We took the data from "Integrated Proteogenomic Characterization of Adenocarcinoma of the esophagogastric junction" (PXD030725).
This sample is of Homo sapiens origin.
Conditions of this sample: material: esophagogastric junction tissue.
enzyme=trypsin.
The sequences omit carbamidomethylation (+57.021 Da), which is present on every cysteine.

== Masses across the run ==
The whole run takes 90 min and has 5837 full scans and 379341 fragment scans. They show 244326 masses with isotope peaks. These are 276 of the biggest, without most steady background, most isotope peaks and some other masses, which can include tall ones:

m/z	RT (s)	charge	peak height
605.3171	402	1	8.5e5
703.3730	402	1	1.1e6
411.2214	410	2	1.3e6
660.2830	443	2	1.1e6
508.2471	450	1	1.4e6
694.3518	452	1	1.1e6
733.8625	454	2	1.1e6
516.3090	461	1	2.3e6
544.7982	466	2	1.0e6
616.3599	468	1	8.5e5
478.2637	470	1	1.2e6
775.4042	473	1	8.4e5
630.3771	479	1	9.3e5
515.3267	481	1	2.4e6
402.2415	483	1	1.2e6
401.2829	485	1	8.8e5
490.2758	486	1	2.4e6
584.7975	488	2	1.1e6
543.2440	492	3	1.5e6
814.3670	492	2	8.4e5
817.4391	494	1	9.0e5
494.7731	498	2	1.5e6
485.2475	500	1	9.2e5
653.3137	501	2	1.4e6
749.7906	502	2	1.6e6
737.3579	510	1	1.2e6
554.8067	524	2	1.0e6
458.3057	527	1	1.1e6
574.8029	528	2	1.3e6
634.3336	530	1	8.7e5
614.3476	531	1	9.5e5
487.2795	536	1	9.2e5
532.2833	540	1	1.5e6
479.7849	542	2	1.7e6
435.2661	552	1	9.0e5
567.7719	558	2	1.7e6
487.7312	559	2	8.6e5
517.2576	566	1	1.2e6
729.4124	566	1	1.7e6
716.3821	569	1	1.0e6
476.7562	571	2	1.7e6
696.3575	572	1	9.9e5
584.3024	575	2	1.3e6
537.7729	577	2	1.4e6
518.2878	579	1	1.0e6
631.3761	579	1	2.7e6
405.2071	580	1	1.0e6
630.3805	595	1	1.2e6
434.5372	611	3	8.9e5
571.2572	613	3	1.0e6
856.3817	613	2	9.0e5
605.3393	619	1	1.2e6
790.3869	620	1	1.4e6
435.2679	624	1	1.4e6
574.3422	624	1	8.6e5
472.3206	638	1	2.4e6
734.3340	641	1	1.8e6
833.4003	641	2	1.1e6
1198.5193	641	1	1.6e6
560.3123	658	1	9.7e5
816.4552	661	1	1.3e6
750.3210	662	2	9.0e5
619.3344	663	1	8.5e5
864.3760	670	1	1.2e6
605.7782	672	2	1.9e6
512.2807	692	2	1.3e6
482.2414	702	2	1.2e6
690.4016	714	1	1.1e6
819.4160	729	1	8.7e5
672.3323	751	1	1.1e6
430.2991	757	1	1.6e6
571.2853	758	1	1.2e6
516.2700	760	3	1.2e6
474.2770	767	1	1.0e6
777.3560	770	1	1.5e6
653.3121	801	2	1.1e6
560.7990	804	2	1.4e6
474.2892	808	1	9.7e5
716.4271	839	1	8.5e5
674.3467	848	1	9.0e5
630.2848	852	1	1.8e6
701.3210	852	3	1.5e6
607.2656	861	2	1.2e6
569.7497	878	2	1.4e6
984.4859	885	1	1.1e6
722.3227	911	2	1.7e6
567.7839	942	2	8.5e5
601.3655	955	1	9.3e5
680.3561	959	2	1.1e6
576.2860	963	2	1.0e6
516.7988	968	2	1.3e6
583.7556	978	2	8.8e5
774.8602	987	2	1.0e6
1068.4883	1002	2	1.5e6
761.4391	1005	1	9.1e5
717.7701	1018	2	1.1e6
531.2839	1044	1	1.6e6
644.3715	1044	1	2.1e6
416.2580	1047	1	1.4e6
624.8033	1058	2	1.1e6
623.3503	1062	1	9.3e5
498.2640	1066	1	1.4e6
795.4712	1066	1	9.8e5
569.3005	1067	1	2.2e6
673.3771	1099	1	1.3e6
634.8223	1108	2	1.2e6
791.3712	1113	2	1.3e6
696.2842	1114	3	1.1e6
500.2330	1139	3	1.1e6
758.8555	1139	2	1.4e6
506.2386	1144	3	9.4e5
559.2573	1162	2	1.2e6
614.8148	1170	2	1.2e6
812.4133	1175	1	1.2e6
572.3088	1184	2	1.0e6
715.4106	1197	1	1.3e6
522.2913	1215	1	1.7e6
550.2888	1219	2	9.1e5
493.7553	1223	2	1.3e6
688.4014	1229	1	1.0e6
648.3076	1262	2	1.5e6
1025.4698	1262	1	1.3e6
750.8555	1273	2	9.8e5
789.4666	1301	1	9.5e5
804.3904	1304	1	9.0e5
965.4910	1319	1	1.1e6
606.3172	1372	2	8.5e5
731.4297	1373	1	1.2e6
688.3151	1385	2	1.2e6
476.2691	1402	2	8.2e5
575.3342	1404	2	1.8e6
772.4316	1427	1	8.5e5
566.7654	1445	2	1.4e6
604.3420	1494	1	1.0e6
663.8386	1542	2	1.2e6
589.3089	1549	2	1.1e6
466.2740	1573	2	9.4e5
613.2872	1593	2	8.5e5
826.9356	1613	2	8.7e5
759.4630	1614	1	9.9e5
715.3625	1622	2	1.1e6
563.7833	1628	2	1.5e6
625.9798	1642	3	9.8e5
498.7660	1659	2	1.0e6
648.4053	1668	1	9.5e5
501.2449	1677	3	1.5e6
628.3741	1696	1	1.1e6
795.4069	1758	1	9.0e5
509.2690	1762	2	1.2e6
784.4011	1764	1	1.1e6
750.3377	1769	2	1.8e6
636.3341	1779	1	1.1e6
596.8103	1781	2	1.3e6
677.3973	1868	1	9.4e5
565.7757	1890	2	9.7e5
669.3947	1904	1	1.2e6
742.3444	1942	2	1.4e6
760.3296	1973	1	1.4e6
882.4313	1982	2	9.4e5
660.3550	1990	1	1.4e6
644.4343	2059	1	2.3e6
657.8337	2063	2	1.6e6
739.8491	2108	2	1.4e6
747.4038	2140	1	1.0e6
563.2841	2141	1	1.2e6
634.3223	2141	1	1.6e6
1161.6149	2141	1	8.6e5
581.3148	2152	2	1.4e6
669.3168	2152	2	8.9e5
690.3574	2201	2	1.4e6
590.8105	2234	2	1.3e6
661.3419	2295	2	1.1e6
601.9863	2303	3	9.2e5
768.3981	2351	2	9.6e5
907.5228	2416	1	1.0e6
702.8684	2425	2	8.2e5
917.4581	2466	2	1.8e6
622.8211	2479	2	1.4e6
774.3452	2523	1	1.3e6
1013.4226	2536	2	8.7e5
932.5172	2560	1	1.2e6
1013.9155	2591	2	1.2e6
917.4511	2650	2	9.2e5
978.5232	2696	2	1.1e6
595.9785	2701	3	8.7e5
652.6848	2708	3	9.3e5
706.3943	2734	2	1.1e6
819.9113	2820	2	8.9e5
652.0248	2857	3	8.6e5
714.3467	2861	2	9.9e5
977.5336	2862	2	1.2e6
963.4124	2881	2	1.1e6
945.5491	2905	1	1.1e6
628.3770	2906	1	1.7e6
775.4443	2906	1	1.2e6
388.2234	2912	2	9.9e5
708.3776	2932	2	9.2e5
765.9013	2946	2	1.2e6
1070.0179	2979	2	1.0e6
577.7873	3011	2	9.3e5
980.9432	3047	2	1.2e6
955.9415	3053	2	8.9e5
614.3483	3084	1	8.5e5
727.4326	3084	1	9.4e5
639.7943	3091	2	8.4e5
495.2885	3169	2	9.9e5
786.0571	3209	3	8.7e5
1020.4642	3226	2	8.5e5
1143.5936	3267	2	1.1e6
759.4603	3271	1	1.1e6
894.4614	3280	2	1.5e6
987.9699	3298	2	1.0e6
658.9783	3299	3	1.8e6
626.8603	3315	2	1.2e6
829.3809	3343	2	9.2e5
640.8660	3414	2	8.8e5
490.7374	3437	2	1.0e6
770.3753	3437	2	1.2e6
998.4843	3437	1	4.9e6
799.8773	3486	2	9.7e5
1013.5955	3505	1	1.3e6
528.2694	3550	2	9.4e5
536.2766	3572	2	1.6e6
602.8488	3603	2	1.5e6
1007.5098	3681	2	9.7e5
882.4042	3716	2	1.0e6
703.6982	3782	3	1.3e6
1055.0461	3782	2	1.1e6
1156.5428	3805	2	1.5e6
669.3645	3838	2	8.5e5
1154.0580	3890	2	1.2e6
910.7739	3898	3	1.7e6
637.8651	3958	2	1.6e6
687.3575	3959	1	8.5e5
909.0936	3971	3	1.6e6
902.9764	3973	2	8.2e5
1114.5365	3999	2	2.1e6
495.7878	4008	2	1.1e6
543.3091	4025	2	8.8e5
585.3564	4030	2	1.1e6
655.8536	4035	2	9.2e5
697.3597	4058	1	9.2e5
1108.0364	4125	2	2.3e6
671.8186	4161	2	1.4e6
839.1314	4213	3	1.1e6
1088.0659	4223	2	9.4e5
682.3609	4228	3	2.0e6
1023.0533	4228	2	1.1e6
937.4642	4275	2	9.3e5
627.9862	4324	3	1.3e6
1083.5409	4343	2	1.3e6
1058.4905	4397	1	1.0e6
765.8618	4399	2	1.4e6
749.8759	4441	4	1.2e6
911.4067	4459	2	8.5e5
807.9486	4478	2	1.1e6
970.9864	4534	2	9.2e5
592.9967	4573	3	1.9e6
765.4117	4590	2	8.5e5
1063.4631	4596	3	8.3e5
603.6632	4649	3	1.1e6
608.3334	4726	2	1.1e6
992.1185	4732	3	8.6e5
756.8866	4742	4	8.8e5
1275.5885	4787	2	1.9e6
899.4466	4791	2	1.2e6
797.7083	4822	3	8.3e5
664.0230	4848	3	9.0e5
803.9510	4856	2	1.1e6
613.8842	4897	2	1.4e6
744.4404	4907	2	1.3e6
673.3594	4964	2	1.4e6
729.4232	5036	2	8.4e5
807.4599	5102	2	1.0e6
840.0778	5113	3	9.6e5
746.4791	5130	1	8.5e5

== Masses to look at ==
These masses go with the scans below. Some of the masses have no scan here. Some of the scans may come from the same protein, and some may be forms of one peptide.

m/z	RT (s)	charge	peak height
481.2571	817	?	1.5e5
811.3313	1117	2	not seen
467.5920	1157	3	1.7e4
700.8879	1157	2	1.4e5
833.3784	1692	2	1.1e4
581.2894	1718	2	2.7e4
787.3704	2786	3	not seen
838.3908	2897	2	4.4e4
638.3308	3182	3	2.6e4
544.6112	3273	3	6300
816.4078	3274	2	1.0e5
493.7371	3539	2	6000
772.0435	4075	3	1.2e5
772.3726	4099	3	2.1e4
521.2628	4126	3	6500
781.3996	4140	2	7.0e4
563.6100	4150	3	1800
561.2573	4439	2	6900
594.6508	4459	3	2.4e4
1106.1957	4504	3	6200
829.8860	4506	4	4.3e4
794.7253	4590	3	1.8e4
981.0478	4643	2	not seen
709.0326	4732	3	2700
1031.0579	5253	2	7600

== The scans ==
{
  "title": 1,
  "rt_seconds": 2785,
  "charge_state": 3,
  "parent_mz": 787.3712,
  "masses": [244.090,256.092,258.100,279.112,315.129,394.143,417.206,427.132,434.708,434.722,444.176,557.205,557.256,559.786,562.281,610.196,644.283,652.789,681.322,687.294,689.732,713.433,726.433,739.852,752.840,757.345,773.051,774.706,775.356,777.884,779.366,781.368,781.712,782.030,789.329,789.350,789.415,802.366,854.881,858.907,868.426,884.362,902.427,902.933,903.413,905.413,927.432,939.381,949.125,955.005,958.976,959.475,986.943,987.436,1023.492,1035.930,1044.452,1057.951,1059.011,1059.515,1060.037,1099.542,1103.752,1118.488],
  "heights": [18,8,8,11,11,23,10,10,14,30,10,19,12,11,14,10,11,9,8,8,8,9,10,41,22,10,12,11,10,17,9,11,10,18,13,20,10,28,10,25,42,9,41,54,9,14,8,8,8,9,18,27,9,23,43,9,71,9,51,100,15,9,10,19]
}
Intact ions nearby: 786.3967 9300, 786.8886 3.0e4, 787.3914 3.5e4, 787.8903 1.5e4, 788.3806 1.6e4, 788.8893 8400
Interpreted peaks: 562.28: y6, 652.79: y13 2+, 752.84: y15 2+ +LS, 802.37: y16 2+ +V, 858.91: y17 2+ +L, 902.43: y18 2+ +S, 958.98: y19 2+ +L, 1023.49: y20 2+ +E, 1059.01: y21 2+ +A, 244.09: b2 +NE, 315.13: b3 +A, 444.18: b4 +E, 557.26: b5 +L, 644.28: b6 +S, 687.29: y14-H2O 2+, 781.37: p-H2O 3+, 781.71: p-NH3 3+, 902.93: y18 2+ isotope, 959.48: y19 2+ isotope, 1059.52: y21 2+ isotope
Proposed sequence: NEAELSLVLSHCTGATDGATADK
Certainty: 90%

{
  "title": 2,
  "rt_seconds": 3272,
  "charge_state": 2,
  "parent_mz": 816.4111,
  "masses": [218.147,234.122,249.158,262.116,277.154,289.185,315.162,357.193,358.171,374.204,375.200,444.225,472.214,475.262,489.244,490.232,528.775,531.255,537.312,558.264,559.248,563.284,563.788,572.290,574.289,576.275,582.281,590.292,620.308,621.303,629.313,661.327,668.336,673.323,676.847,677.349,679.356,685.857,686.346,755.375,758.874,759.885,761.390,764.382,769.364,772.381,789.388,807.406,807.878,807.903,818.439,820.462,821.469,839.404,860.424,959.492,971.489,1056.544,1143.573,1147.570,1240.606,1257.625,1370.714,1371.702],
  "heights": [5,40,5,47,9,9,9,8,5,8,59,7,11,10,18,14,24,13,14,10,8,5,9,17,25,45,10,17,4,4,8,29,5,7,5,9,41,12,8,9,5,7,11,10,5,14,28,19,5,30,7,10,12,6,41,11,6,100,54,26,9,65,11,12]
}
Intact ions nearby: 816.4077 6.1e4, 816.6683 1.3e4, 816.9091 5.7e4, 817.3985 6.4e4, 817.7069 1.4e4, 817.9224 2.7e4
Interpreted peaks: 218.15: y2 +AK, 289.19: y3 +A, 475.26: y4 +W, 590.29: y5 +D, 661.33: y6 +A, 789.39: y7 +Q, 860.42: y8 +A, 959.49: y9 +V, 1056.54: y10 +P, 528.78: y10 2+, 1143.57: y11 +S, 572.29: y11 2+, 1257.63: y12 +N, 629.31: y12 2+, 1370.71: y13 +I, 685.86: y13 2+, 262.12: b2 +NF, 375.20: b3 +I, 489.24: b4 +N, 576.28: b5 +S, 673.32: b6 +P, 971.49: b9 +VAQ, 563.28: y11-H2O 2+, 620.31: y12-H2O 2+, 676.85: y13-H2O 2+, 677.35: y13-NH3 2+, 357.19: b3-H2O, 358.17: b3-NH3, 472.21: b4-NH3, 558.26: b5-H2O, 559.25: b5-NH3, 755.38: b7-NH3, 234.12: a2, 807.41: p-H2O 2+, 807.90: p-NH3 2+, 315.16: int INS
Proposed sequence: NFINSPVAQADWAAK
Certainty: 99%

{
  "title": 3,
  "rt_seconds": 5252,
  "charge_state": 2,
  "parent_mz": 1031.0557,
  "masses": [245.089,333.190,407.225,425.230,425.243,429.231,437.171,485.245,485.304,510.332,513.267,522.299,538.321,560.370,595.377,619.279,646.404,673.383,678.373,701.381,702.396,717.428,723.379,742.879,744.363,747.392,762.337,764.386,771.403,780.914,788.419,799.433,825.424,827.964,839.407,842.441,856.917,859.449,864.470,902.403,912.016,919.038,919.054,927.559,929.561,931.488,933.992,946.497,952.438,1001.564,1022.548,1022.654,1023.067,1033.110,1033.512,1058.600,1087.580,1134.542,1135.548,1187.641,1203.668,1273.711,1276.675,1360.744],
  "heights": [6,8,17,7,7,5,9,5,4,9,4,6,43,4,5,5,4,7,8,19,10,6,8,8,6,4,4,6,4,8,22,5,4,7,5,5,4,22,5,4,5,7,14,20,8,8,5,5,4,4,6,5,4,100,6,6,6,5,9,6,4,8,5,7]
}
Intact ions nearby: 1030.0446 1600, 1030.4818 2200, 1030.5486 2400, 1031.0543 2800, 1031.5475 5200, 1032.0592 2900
Interpreted peaks: 333.19: y2 +WK, 646.40: y5 +SLL, 717.43: y6 +A, 927.56: y8 +PL, 1058.60: y9 +M, 1273.71: y12 +ASG, 1360.74: y13 +S, 425.24: b4, 538.32: b5 +I, 701.38: b6 +Y, 788.42: b7 +S, 859.45: b8 +A, 946.50: b9 +S, 1134.54: b11 +GM, 407.23: b4-H2O, 1022.55: p-NH3 2+, 595.38: int PLASLL
Proposed sequence: PVLDIYSASGMPLASLLWK
Certainty: 99%

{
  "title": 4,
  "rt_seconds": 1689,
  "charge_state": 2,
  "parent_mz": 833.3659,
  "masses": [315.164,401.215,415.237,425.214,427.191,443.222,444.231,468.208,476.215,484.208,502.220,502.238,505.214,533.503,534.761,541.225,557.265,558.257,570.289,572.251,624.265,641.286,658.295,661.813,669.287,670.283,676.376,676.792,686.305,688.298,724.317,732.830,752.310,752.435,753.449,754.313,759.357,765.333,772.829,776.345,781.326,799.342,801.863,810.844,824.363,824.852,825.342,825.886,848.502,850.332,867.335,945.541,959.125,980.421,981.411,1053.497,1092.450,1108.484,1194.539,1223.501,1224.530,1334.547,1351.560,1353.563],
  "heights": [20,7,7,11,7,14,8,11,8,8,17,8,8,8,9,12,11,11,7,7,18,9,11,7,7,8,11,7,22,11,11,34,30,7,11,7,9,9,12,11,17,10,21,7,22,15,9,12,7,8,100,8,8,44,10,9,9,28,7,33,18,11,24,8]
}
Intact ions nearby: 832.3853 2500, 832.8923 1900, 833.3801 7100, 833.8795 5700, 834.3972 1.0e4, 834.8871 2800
Interpreted peaks: 752.31: y6, 867.34: y7 +D, 980.42: y8 +L, 1108.48: y9 +Q, 1223.50: y10 +D, 1351.56: y11 +Q, 732.83: y12 2+ +L, 776.35: y13 2+ +S, 315.16: b3 +NSL, 443.22: b4 +Q, 558.26: b5 +D, 686.31: b6 +Q, 476.22: y4-H2O, 1334.55: y11-NH3, 724.32: y12-NH3 2+, 425.21: b4-H2O, 541.23: b5-NH3, 669.29: b6-NH3, 824.36: p-H2O 2+, 824.85: p-NH3 2+
Proposed sequence: NSLQDQLDEEM[Oxidation]EAK
Certainty: 99%

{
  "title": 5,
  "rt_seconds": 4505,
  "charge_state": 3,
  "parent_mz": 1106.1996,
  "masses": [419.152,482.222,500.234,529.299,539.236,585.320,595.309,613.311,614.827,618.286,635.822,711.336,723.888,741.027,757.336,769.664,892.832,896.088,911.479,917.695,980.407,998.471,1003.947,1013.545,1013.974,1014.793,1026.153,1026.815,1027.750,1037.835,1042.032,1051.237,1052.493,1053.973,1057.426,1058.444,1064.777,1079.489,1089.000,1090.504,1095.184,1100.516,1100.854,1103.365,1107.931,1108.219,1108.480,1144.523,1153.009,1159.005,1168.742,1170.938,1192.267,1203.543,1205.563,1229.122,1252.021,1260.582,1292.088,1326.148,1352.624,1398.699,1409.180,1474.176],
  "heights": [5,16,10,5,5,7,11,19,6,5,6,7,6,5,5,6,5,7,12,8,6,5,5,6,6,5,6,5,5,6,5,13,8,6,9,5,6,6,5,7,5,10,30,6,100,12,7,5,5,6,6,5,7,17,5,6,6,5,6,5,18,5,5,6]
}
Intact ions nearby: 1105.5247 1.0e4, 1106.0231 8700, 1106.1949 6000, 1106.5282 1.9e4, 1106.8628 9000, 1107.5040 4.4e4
Interpreted peaks: 618.29: y5, 1003.95: y17 2+, 1089.00: y19 2+ +AV, 1153.01: y20 2+ +Q, 1203.54: y21 2+ +T, 1352.62: y24 2+ +GQL, 1409.18: y25 2+ +L, 500.23: b4, 613.31: b5 +L, 911.48: b8 +GQL, 1398.70: b25 2+, 1144.52: y20-NH3 2+, 482.22: b4-H2O, 595.31: b5-H2O, 585.32: a5, 1100.52: p-NH3 3+, 1100.85: p-NH3 3+ isotope
Proposed sequence: EIQELGQLTQAVQQCIEAAGHEHQPDMQK
Certainty: 90%

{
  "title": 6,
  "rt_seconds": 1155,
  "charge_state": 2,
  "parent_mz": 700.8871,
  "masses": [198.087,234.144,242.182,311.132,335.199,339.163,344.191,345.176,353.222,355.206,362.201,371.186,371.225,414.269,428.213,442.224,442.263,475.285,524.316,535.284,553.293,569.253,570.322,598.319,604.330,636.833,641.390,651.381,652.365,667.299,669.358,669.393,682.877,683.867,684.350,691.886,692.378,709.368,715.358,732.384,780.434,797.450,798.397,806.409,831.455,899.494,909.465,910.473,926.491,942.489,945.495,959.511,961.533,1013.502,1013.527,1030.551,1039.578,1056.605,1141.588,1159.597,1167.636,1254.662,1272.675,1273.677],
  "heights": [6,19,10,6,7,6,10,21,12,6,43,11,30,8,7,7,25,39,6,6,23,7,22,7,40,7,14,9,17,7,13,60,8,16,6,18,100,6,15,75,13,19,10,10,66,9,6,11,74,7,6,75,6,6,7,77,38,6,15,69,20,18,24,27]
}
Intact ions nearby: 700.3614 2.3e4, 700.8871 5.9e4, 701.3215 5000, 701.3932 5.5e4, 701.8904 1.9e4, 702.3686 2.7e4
Interpreted peaks: 234.14: y2 +SK, 362.20: y3 +Q, 475.29: y4 +L, 604.33: y5 +E, 732.38: y6 +Q, 831.46: y7 +V, 959.51: y8 +Q, 1030.55: y9 +A, 1159.60: y10 +E, 1272.68: y11 +L, 636.83: y11 2+, 242.18: b2 +KL, 371.23: b3 +E, 442.26: b4 +A, 570.32: b5 +Q, 669.39: b6 +V, 335.20: b6 2+, 797.45: b7 +Q, 926.49: b8 +E, 1039.58: b9 +L, 1167.64: b10 +Q, 1254.66: b11 +S, 344.19: y3-H2O, 345.18: y3-NH3, 715.36: y6-NH3, 942.49: y8-NH3, 1013.53: y9-NH3, 1141.59: y10-H2O, 353.22: b3-H2O, 553.29: b5-NH3, 651.38: b6-H2O, 652.37: b6-NH3, 909.47: b8-NH3, 414.27: a4, 691.89: p-H2O 2+, 692.38: p-NH3 2+, 428.21: int EAQV, 1273.68: y11 isotope
Proposed sequence: KLEAQVQELQSK
Certainty: 99%

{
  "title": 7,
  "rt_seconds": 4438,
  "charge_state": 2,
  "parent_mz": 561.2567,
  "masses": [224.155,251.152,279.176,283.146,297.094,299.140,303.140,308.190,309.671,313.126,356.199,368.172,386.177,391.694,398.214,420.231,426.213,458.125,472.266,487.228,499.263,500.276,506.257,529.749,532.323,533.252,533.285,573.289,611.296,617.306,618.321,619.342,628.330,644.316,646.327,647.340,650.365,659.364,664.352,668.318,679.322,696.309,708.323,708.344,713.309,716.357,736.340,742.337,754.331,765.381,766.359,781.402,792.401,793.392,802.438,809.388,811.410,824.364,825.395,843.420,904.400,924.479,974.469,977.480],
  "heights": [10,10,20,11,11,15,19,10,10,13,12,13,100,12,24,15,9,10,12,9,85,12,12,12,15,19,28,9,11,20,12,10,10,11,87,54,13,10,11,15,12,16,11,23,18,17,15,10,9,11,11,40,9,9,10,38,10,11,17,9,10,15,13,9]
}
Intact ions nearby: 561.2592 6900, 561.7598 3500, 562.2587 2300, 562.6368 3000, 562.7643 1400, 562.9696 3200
Interpreted peaks: 313.13: y2 +YM, 736.34: y5 +IFY, 386.18: b3 +TFH, 499.26: b4 +I, 646.33: b5 +F, 809.39: b6 +Y, 368.17: b3-H2O, 628.33: b5-H2O, 781.40: a6, 398.21: int FHI
Proposed sequence: TFHIFYYM
Certainty: 85%

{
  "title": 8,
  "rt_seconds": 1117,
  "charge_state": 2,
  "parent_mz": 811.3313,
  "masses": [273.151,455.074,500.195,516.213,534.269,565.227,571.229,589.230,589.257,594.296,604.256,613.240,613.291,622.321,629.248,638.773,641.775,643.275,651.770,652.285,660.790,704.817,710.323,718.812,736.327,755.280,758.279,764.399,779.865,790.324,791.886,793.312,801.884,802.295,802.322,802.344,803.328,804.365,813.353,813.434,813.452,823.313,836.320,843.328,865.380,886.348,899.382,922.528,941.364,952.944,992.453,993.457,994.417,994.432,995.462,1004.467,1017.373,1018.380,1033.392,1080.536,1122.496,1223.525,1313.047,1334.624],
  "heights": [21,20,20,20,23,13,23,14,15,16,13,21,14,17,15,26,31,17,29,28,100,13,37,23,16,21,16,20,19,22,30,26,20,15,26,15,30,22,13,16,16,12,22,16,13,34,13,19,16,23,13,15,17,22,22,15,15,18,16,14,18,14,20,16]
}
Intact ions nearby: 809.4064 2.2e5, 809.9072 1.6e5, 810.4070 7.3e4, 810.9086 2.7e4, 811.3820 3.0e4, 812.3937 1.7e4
Interpreted peaks: 736.33: y6, 1223.53: y10, 660.79: y11 2+ +P, 500.20: b5, 629.25: b6 +E, 758.28: b7 +E, 886.35: b8 +Q, 1017.37: b9 +M, 652.29: y11-NH3 2+, 802.32: p-H2O 2+, 1018.38: b9 isotope
Proposed sequence: DADPTEEQMAETER
Certainty: 99%

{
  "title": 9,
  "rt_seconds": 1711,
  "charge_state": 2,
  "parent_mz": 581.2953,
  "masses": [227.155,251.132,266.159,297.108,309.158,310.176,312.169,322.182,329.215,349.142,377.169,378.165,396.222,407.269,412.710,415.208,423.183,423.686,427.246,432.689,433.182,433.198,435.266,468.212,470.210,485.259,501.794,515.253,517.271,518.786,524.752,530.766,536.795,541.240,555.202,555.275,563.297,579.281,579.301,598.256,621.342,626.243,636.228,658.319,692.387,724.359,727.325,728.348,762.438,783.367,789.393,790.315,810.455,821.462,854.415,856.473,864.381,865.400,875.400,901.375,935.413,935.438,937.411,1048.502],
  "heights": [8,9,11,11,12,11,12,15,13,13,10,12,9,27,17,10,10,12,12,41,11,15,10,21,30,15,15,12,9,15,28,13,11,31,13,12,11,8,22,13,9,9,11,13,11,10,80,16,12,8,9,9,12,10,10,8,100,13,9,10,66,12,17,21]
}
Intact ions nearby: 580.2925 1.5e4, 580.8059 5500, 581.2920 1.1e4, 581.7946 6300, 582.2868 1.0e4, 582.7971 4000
Interpreted peaks: 310.18: y2 +YK, 470.21: y3 +C, 541.24: y4 +A, 727.33: y5 +W, 864.38: y6 +H, 432.69: y6 2+, 935.41: y7 +A, 468.21: y7 2+, 1048.50: y8 +L, 524.75: y8 2+, 435.27: b4, 621.34: b5 +W, 692.39: b6 +A
Proposed sequence: ILAHWACYK
Certainty: 99%

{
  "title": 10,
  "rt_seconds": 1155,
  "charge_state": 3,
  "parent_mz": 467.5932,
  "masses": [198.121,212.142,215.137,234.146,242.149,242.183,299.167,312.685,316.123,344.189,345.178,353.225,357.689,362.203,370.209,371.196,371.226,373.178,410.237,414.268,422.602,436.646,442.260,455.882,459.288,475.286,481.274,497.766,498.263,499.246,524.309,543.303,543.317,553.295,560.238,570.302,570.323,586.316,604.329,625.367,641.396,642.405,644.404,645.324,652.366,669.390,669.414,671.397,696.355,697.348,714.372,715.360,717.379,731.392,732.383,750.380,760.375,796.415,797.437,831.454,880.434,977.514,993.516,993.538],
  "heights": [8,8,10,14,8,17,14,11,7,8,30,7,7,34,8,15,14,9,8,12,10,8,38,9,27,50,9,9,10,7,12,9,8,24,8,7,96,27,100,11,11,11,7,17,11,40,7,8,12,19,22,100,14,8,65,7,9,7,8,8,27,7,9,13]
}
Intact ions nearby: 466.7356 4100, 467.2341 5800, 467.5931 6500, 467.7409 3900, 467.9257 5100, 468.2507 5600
Same neutral mass as scan 6, at another charge and at about the same time. Shared peaks include scan 6's b6, b7, y2, y3, y4, y5, y6 and y7.
Interpreted peaks: 234.15: y2 +SK, 362.20: y3 +Q, 475.29: y4 +L, 604.33: y5 +E, 732.38: y6 +Q, 831.45: y7 +V, 242.18: b2 +KL, 371.23: b3 +E, 442.26: b4 +A, 570.32: b5 +Q, 669.39: b6 +V, 797.44: b7 +Q, 344.19: y3-H2O, 345.18: y3-NH3, 586.32: y5-H2O, 714.37: y6-H2O, 715.36: y6-NH3, 357.69: y6-H2O 2+, 553.30: b5-NH3, 652.37: b6-NH3, 414.27: a4, 641.40: a6, 242.15: int LQ, 299.17: int AQV, 499.25: int QELQ
Proposed sequence: KLEAQVQELQSK
Certainty: 99%

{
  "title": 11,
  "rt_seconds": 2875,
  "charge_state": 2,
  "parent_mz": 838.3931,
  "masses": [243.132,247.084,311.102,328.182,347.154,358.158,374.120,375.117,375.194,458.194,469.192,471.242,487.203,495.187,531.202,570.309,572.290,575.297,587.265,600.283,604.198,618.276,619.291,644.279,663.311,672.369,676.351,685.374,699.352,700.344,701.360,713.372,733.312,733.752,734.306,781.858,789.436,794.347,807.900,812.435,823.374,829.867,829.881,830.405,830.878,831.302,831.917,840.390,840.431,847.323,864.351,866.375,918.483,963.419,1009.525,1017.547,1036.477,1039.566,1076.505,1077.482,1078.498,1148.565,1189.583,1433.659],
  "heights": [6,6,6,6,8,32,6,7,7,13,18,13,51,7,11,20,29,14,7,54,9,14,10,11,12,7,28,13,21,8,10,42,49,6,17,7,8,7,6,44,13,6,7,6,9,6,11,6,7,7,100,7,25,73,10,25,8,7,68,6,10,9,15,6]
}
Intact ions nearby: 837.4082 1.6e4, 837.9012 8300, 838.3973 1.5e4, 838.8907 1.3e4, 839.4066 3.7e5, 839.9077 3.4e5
Interpreted peaks: 375.19: y3 +NNK, 618.28: y5 +DQ, 733.31: y6 +D, 864.35: y7 +M, 963.42: y8 +V, 1076.51: y9 +L, 1189.58: y10 +I, 1433.66: y12 +DE, 781.86: y13 2+ +E, 243.13: b2 +LE, 358.16: b3 +D, 487.20: b4 +E, 600.28: b5 +I, 713.37: b6 +L, 812.44: b7 +V, 847.32: y7-NH3, 469.19: b4-H2O, 572.29: a5, 685.37: a6, 829.88: p-NH3 2+, 374.12: int EDE, 471.24: int DEIL
Proposed sequence: LEDEILVMDDQNNK
Certainty: 99%

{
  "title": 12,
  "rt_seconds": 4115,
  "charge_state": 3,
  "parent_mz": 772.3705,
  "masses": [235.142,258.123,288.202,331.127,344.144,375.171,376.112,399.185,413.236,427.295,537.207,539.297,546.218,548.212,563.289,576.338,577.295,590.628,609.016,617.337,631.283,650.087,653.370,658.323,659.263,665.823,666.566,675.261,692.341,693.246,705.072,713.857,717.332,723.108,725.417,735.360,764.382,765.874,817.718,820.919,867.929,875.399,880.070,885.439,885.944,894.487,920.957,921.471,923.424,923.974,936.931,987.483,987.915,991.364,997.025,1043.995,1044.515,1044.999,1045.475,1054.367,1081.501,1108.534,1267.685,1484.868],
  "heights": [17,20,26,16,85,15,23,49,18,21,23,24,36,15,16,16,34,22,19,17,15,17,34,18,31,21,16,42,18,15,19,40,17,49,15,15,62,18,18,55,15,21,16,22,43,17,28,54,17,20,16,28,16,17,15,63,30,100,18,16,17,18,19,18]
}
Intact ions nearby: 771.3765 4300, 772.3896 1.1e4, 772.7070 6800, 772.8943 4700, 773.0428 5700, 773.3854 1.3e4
Interpreted peaks: 288.20: y2 +LR, 653.37: y5 +LHN[Deamidated], 577.30: y10 2+, 713.86: y12 2+ +CL, 764.38: y13 2+ +T, 820.92: y14 2+ +L, 885.44: y15 2+ +E, 920.96: y16 2+ +A, 1044.00: y18 2+ +DM, 344.14: b3 +VED, 546.22: b5 +MA, 675.26: b6 +E, 375.17: int LTC, 376.11: int EDM, 885.94: y15 2+ isotope
Proposed sequence: VEDMAELTCLNEASVLHN[Deamidated]LR
Certainty: 80%
Not ruled out: VEDMAELTCLN[Deamidated]EASVLHNLR 10%
The site of the modification is ambiguous.

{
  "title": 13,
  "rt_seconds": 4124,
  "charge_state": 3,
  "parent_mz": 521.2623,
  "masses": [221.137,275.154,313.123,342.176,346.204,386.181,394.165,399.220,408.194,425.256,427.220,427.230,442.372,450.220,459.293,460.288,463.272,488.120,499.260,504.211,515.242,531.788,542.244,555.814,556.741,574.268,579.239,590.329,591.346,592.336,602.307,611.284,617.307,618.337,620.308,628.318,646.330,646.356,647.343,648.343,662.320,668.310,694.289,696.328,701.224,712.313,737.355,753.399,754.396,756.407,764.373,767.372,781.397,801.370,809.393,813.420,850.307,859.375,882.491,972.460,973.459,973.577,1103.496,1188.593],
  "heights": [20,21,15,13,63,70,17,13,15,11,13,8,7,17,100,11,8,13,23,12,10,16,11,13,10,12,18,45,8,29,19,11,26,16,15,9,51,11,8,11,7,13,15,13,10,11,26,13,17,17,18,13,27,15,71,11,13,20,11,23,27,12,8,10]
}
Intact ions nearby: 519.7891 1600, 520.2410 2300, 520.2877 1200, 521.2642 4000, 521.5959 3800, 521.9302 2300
Compared with scan 7, this peptide measures about 440.27 Da heavier. Recurring here: scan 7's b3, b4, b5 and b6. Moved by the same mass: that scan's y2 to 753.40 (y7 here).
Interpreted peaks: 346.20: y4, 459.29: y5 +I, 590.33: y6 +M, 753.40: y7 +Y, 386.18: b3 +TFH, 499.26: b4 +I, 646.33: b5 +F, 809.39: b6 +Y, 972.46: b7 +Y, 1103.50: b8 +M, 450.22: y8-NH3 2+, 628.32: b5-H2O, 618.34: a5, 781.40: p 2+, 408.19: int YMI, 973.46: b7 isotope
Proposed sequence: TFHIFYYMIAGAK
Certainty: 99%

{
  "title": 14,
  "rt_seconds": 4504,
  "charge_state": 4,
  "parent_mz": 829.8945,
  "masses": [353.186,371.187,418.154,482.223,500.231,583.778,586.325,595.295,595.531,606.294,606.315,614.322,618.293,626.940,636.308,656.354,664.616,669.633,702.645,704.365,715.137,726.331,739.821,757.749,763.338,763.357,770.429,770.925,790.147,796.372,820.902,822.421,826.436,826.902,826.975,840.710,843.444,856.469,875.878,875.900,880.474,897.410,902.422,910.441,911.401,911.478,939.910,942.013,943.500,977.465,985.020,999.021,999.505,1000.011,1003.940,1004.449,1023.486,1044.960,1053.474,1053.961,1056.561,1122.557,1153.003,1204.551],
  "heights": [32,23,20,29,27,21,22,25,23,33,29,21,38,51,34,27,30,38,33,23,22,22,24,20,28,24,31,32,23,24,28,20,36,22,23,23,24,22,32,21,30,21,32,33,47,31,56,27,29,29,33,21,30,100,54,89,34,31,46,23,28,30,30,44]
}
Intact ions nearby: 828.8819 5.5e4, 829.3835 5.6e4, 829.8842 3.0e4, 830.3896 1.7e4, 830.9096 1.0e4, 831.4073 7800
Same neutral mass as scan 5, at another charge and at about the same time. Shared peaks include scan 5's b4, b8, y5, y17 2+ and y20 2+.
Interpreted peaks: 618.29: y5, 875.88: y15 2+, 939.91: y16 2+ +Q, 626.94: y16 3+, 1003.94: y17 2+ +Q, 669.63: y17 3+, 1053.47: y18 2+ +V, 702.65: y18 3+, 726.33: y19 3+ +A, 1153.00: y20 2+ +Q, 371.19: b3 +EIQ, 500.23: b4 +E, 911.48: b8, 1044.96: y18-NH3 2+, 353.19: b3-H2O, 482.22: b4-H2O, 595.30: b5-H2O, 1122.56: b10-H2O, 1004.45: y17 2+ isotope
Proposed sequence: EIQELGQLTQAVQQCIEAAGHEHQPDMQK
Certainty: 90%

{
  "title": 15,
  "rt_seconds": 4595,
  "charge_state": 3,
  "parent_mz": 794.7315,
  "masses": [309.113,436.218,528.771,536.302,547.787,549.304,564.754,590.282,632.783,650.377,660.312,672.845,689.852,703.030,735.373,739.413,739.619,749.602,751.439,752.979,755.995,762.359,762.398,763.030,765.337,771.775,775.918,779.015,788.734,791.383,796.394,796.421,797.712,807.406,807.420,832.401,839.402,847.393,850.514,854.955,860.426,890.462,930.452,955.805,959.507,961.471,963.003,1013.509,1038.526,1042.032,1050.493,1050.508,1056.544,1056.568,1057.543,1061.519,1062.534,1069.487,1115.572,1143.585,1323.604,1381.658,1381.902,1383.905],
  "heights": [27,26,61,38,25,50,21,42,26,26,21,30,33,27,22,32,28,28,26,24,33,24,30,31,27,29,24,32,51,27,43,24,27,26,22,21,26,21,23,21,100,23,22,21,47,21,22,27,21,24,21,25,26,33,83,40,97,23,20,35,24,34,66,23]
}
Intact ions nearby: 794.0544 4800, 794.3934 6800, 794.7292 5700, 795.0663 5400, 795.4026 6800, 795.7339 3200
Interpreted peaks: 590.28: y5, 860.43: y8 +AQA, 959.51: y9 +V, 1056.54: y10 +P, 528.77: y10 2+, 1143.59: y11 +S, 1061.52: y19 2+, 1038.53: y10-H2O, 788.73: p-H2O 3+
Proposed sequence: FLFVDKNFIN[Deamidated]SPVAQADWAAK
Certainty: 35%
Not ruled out: FLFVDKN[Deamidated]FINSPVAQADWAAK 10%
The site of the modification is ambiguous.

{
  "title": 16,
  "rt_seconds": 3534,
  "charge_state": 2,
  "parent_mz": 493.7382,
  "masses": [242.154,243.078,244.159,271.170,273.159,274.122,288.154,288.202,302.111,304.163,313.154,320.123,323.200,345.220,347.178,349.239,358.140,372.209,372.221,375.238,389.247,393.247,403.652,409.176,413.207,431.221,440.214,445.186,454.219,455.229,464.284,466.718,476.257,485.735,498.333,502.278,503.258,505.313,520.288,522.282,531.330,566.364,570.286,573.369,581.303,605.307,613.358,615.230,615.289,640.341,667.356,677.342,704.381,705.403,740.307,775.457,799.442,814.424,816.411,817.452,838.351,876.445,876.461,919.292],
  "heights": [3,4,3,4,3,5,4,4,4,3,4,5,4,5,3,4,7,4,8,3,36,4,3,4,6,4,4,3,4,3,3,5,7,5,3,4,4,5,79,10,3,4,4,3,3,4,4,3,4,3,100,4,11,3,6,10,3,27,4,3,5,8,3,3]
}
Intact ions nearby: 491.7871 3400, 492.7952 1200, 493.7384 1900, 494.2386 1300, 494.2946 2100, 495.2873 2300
Interpreted peaks: 288.20: y2 +LR, 389.25: y3 +T, 520.29: y4 +M, 667.36: y5 +F, 814.42: y6 +F, 320.12: b3 +GDF, 372.22: y3-NH3, 502.28: y4-H2O, 503.26: y4-NH3, 302.11: b3-H2O
Proposed sequence: GDFFMTLR
Certainty: 99%

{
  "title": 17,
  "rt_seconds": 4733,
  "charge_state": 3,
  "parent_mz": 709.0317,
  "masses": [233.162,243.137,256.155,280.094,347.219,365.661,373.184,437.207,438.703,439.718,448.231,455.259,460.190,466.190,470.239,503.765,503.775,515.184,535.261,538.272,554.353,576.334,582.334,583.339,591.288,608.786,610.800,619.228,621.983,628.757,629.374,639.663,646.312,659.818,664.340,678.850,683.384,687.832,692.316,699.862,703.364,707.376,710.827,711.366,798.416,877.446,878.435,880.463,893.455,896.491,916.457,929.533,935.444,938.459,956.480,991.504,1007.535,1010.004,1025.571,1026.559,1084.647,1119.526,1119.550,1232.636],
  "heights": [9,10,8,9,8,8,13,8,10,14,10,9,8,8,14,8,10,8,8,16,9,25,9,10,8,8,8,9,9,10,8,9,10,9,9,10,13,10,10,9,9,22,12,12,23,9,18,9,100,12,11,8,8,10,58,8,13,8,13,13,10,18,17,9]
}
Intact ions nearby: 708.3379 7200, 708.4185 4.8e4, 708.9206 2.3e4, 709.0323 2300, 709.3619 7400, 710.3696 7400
Interpreted peaks: 576.33: y6, 707.38: y7 +M, 893.46: y8 +W, 503.78: y9 2+ +I, 664.34: y12 2+ +TGY, 582.33: b5, 683.38: b6 +T, 798.42: b7 +D, 956.48: b9 +TG, 1119.55: b10 +Y, 1232.64: b11 +I, 938.46: b9-H2O, 703.36: p-NH3 3+
Proposed sequence: HLALFTDTGYIWMGTASLK
Certainty: 90%

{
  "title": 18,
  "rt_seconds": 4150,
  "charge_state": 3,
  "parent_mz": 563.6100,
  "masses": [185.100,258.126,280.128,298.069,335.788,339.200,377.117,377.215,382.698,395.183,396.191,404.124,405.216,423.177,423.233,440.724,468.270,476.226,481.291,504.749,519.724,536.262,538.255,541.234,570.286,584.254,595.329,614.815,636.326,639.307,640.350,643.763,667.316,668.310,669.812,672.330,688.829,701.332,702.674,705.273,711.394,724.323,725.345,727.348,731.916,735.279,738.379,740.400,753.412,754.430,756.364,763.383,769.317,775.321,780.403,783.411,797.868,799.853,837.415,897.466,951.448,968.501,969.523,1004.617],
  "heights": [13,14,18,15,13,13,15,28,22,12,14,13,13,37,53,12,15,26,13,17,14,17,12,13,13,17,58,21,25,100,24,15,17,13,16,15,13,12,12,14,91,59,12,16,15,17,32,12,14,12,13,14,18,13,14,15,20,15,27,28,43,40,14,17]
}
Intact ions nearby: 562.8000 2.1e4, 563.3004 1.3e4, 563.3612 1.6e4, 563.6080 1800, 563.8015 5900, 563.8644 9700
Interpreted peaks: 423.23: y3 +FTR, 538.26: y4 +D, 639.31: y5 +T, 738.38: y6 +V, 423.18: b3 +[Delta:H(2)C(2)]-VCH, 536.26: b4 +L, 667.32: b5 +M, 724.32: b6 +G, 837.42: b7 +I, 951.45: b8 +N, 476.23: b8 2+, 405.22: y3-H2O, 258.13: a2, 395.18: a3
Proposed sequence: [Delta:H(2)C(2)]-VCHLMGINVTDFTR
Certainty: 85%

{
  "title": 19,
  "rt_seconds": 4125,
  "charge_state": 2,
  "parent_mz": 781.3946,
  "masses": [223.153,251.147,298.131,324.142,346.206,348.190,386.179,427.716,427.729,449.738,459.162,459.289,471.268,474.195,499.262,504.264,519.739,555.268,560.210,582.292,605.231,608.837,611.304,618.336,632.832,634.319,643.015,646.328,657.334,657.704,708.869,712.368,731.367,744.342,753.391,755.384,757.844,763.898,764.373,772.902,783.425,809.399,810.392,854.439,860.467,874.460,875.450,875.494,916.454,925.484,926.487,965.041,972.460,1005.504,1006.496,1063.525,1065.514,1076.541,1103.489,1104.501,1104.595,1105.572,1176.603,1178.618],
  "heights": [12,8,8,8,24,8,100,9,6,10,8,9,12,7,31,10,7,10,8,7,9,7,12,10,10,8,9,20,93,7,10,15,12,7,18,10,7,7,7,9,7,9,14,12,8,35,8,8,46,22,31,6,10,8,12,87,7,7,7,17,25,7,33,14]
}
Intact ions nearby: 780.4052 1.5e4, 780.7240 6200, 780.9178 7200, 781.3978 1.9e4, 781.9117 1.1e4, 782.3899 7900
The same neutral mass as scan 13, in a different charge state and at about the same time. Recurring here: scan 13's b4, b5, b6, b7, b8, y4, y5 and y7.
Interpreted peaks: 346.21: y4, 459.29: y5 +I, 753.39: y7 +YM, 916.45: y8 +Y, 1063.53: y9 +F, 1176.60: y10 +I, 657.33: y11 2+ +H, 386.18: b3 +TFH, 499.26: b4 +I, 646.33: b5 +F, 809.40: b6 +Y, 972.46: b7 +Y, 1103.49: b8 +M, 471.27: a4, 618.34: a5, 223.15: int HI-CO, 251.15: int HI, 474.20: int FYY
Proposed sequence: TFHIFYYMIAGAK
Certainty: 99%

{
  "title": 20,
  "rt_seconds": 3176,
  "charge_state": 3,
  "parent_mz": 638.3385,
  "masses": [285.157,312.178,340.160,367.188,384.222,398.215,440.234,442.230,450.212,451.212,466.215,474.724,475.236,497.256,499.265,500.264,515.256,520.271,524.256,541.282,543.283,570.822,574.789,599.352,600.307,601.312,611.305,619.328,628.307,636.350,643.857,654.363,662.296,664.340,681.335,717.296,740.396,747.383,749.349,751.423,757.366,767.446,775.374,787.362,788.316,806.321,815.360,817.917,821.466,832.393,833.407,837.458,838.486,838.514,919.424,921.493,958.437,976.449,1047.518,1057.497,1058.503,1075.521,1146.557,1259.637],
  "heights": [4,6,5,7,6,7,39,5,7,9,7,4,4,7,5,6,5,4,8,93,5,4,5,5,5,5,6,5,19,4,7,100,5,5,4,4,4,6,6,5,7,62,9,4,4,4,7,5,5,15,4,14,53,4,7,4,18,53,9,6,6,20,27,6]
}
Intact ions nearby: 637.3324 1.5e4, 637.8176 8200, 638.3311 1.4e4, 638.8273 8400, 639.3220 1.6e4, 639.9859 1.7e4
Interpreted peaks: 312.18: y2 +HR, 440.23: y4 +GA, 541.28: y5 +T, 654.36: y6 +L, 767.45: y7 +I, 384.22: y7 2+, 838.49: y8 +A, 398.22: b3 +IFH, 499.27: b4 +T, 628.31: b5 +E, 775.37: b6 +F, 832.39: b7 +G, 919.42: b8 +S, 976.45: b9 +G, 1075.52: b10 +V, 1146.56: b11 +A, 1259.64: b12 +I, 524.26: y5-NH3, 636.35: y6-H2O, 821.47: y8-NH3, 817.92: y16-H2O 2+, 757.37: b6-H2O, 451.21: b8-H2O 2+, 958.44: b9-H2O, 1057.50: b10-H2O, 747.38: a6, 1047.52: a10, 1058.50: b10-H2O isotope
Proposed sequence: IFHTEFGSGVAILTGAHR
Certainty: 99%

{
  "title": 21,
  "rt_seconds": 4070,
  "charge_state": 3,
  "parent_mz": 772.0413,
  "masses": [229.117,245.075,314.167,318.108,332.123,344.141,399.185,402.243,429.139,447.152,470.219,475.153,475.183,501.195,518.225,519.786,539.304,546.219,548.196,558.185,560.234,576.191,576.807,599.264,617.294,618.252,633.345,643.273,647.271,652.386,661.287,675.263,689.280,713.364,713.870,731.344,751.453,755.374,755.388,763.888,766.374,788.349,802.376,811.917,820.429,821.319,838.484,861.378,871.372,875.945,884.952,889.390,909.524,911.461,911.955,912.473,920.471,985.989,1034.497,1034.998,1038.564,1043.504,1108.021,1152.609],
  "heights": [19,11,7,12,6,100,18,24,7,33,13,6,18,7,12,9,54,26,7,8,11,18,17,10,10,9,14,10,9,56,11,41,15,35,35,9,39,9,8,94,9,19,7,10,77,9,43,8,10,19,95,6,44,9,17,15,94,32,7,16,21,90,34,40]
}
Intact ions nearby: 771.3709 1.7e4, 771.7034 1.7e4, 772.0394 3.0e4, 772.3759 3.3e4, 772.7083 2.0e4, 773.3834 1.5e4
Interpreted peaks: 402.24: y3 +NLR, 539.30: y4 +H, 652.39: y5 +L, 751.45: y6 +V, 838.48: y7 +S, 909.52: y8 +A, 1038.56: y9 +E, 519.79: y9 2+, 1152.61: y10 +N, 576.81: y10 2+, 633.35: y11 2+ +L, 713.36: y12 2+ +C, 763.89: y13 2+ +T, 820.43: y14 2+ +L, 884.95: y15 2+ +E, 920.47: y16 2+ +A, 985.99: y17 2+ +M, 1043.50: y18 2+ +D, 1108.02: y19 2+ +E, 229.12: b2 +VE, 344.14: b3 +D, 475.18: b4 +M, 546.22: b5 +A, 675.26: b6 +E, 788.35: b7 +L, 889.39: b8 +T, 755.37: y13-NH3 2+, 811.92: y14-NH3 2+, 875.95: y15-H2O 2+, 911.46: y16-H2O 2+, 911.96: y16-NH3 2+, 1034.50: y18-H2O 2+, 1035.00: y18-NH3 2+, 871.37: b8-H2O, 518.23: a5, 647.27: a6, 766.37: p-NH3 3+, 245.08: int ED, 314.17: int AEL, 318.11: int DMA, 447.15: int EDMA, 713.87: y12 2+ isotope
Proposed sequence: VEDMAELTCLNEASVLHNLR
Certainty: 99%

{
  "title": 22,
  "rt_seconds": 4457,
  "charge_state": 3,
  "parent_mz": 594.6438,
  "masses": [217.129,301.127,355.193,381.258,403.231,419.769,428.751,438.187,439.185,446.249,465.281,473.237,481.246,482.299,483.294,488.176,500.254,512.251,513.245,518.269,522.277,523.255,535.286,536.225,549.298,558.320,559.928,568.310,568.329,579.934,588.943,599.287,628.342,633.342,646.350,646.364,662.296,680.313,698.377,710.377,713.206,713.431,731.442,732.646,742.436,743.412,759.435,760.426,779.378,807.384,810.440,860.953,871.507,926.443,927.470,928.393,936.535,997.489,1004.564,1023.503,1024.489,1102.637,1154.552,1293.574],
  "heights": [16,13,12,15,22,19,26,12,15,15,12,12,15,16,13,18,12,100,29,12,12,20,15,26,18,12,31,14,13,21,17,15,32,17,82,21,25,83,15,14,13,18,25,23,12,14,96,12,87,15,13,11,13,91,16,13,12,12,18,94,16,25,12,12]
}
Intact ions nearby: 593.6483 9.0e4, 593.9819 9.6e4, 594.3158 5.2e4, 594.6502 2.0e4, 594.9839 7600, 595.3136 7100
Interpreted peaks: 438.19: y3 +CMK, 680.31: y5 +EI, 779.38: y6 +V, 926.44: y7 +F, 1023.50: y8 +P, 512.25: y8 2+, 483.29: b5, 646.35: b6 +Y, 759.44: b7 +L, 428.75: b8 2+ +P, 1102.64: b10 +FV, 662.30: y5-H2O, 465.28: b5-H2O, 628.34: b6-H2O, 731.44: a7, 473.24: int PFVE
Proposed sequence: KSPIGYLPFVEICMK
Certainty: 99%

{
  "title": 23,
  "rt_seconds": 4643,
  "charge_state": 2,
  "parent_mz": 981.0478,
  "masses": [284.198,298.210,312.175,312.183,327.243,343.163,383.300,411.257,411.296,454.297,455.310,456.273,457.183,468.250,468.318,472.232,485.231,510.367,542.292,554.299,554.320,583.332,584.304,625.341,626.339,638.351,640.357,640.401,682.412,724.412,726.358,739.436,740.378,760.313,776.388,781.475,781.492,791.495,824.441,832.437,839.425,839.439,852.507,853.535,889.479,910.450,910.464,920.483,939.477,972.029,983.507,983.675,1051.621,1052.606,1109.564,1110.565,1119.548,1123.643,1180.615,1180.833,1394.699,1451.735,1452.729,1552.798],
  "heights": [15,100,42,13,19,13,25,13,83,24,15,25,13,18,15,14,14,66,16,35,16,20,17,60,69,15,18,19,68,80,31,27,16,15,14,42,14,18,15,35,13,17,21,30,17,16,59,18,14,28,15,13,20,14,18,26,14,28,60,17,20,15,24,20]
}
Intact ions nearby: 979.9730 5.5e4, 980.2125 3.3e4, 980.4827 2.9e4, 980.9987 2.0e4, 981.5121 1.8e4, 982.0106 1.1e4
Interpreted peaks: 312.18: y2 +HR, 554.30: y4 +IE, 625.34: y5 +A, 724.41: y6 +V, 839.44: y7 +D, 910.46: y8 +A, 1109.56: y10 +QA, 1180.62: y11 +A, 1394.70: y13 +DV, 1451.74: y14 +G, 726.36: y14 2+, 832.44: y16 2+ +LV, 298.21: b3 +ALL, 411.30: b4 +L, 510.37: b5 +V, 682.41: b7 +GD, 781.48: b8 +V, 852.51: b9 +A, 1051.62: b11 +QA, 383.30: a4, 972.03: p-H2O 2+, 284.20: int VAI, 343.16: int GDVA, 1452.73: y14 isotope
Proposed sequence: ALLLVGDVAQAADVAIEHR
Certainty: 99%

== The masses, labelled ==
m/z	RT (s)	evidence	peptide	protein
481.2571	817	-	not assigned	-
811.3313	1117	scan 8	DADPTEEQMAETER	TERF1
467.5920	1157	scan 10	KLEAQVQELQSK	MYH11
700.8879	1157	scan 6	KLEAQVQELQSK	MYH11
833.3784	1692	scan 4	NSLQDQLDEEM[Oxidation]EAK	MYH11
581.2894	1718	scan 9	ILAHWACYK	VPS16
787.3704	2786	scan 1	NEAELSLVLSHCTGATDGATADK	VPS16
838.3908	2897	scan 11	LEDEILVMDDQNNK	MYH11
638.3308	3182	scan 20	IFHTEFGSGVAILTGAHR	VPS16
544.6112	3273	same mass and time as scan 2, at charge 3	NFINSPVAQADWAAK	MYH11
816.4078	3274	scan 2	NFINSPVAQADWAAK	MYH11
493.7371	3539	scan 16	GDFFMTLR	VPS16
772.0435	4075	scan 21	VEDMAELTCLNEASVLHNLR	MYH11
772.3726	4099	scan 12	VEDMAELTCLNEASVLHN[Deamidated]LR (site uncertain)	MYH11
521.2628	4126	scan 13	TFHIFYYMIAGAK	MYH11
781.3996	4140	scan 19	TFHIFYYMIAGAK	MYH11
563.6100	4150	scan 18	[Delta:H(2)C(2)]-VCHLMGINVTDFTR	MYH11
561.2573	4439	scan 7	TFHIFYYM	MYH11
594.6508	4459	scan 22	KSPIGYLPFVEICMK	VPS16
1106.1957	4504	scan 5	EIQELGQLTQAVQQCIEAAGHEHQPDMQK	VPS16
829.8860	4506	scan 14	EIQELGQLTQAVQQCIEAAGHEHQPDMQK	VPS16
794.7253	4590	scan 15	FLFVDKNFIN[Deamidated]SPVAQADWAAK (only a guess)	MYH11, if the peptide is right
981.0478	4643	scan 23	ALLLVGDVAQAADVAIEHR	VPS16
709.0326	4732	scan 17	HLALFTDTGYIWMGTASLK	VPS16
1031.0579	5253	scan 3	PVLDIYSASGMPLASLLWK	VPS16

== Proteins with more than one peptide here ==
- Scans 1, 3, 5, 9, 14, 16, 17, 20, 22 and 23: 9 peptides of Vacuolar protein sorting-associated protein 16 homolog (VPS16, Q9H269). These scans cover residues 64-82, 135-152, 233-251, 369-397, 484-492, 588-595, 751-765 and 787-828 of its 839 residues.
- Scans 2, 4, 6, 7, 10, 11, 12, 13, 18, 19 and 21: 8 peptides of Myosin-11 (MYH11, P35749). These scans cover residues 19-33, 87-106, 280-292, 381-394, 983-996, 1256-1267 and 1346-1359 of its 1972 residues. Scan 15 may belong here too.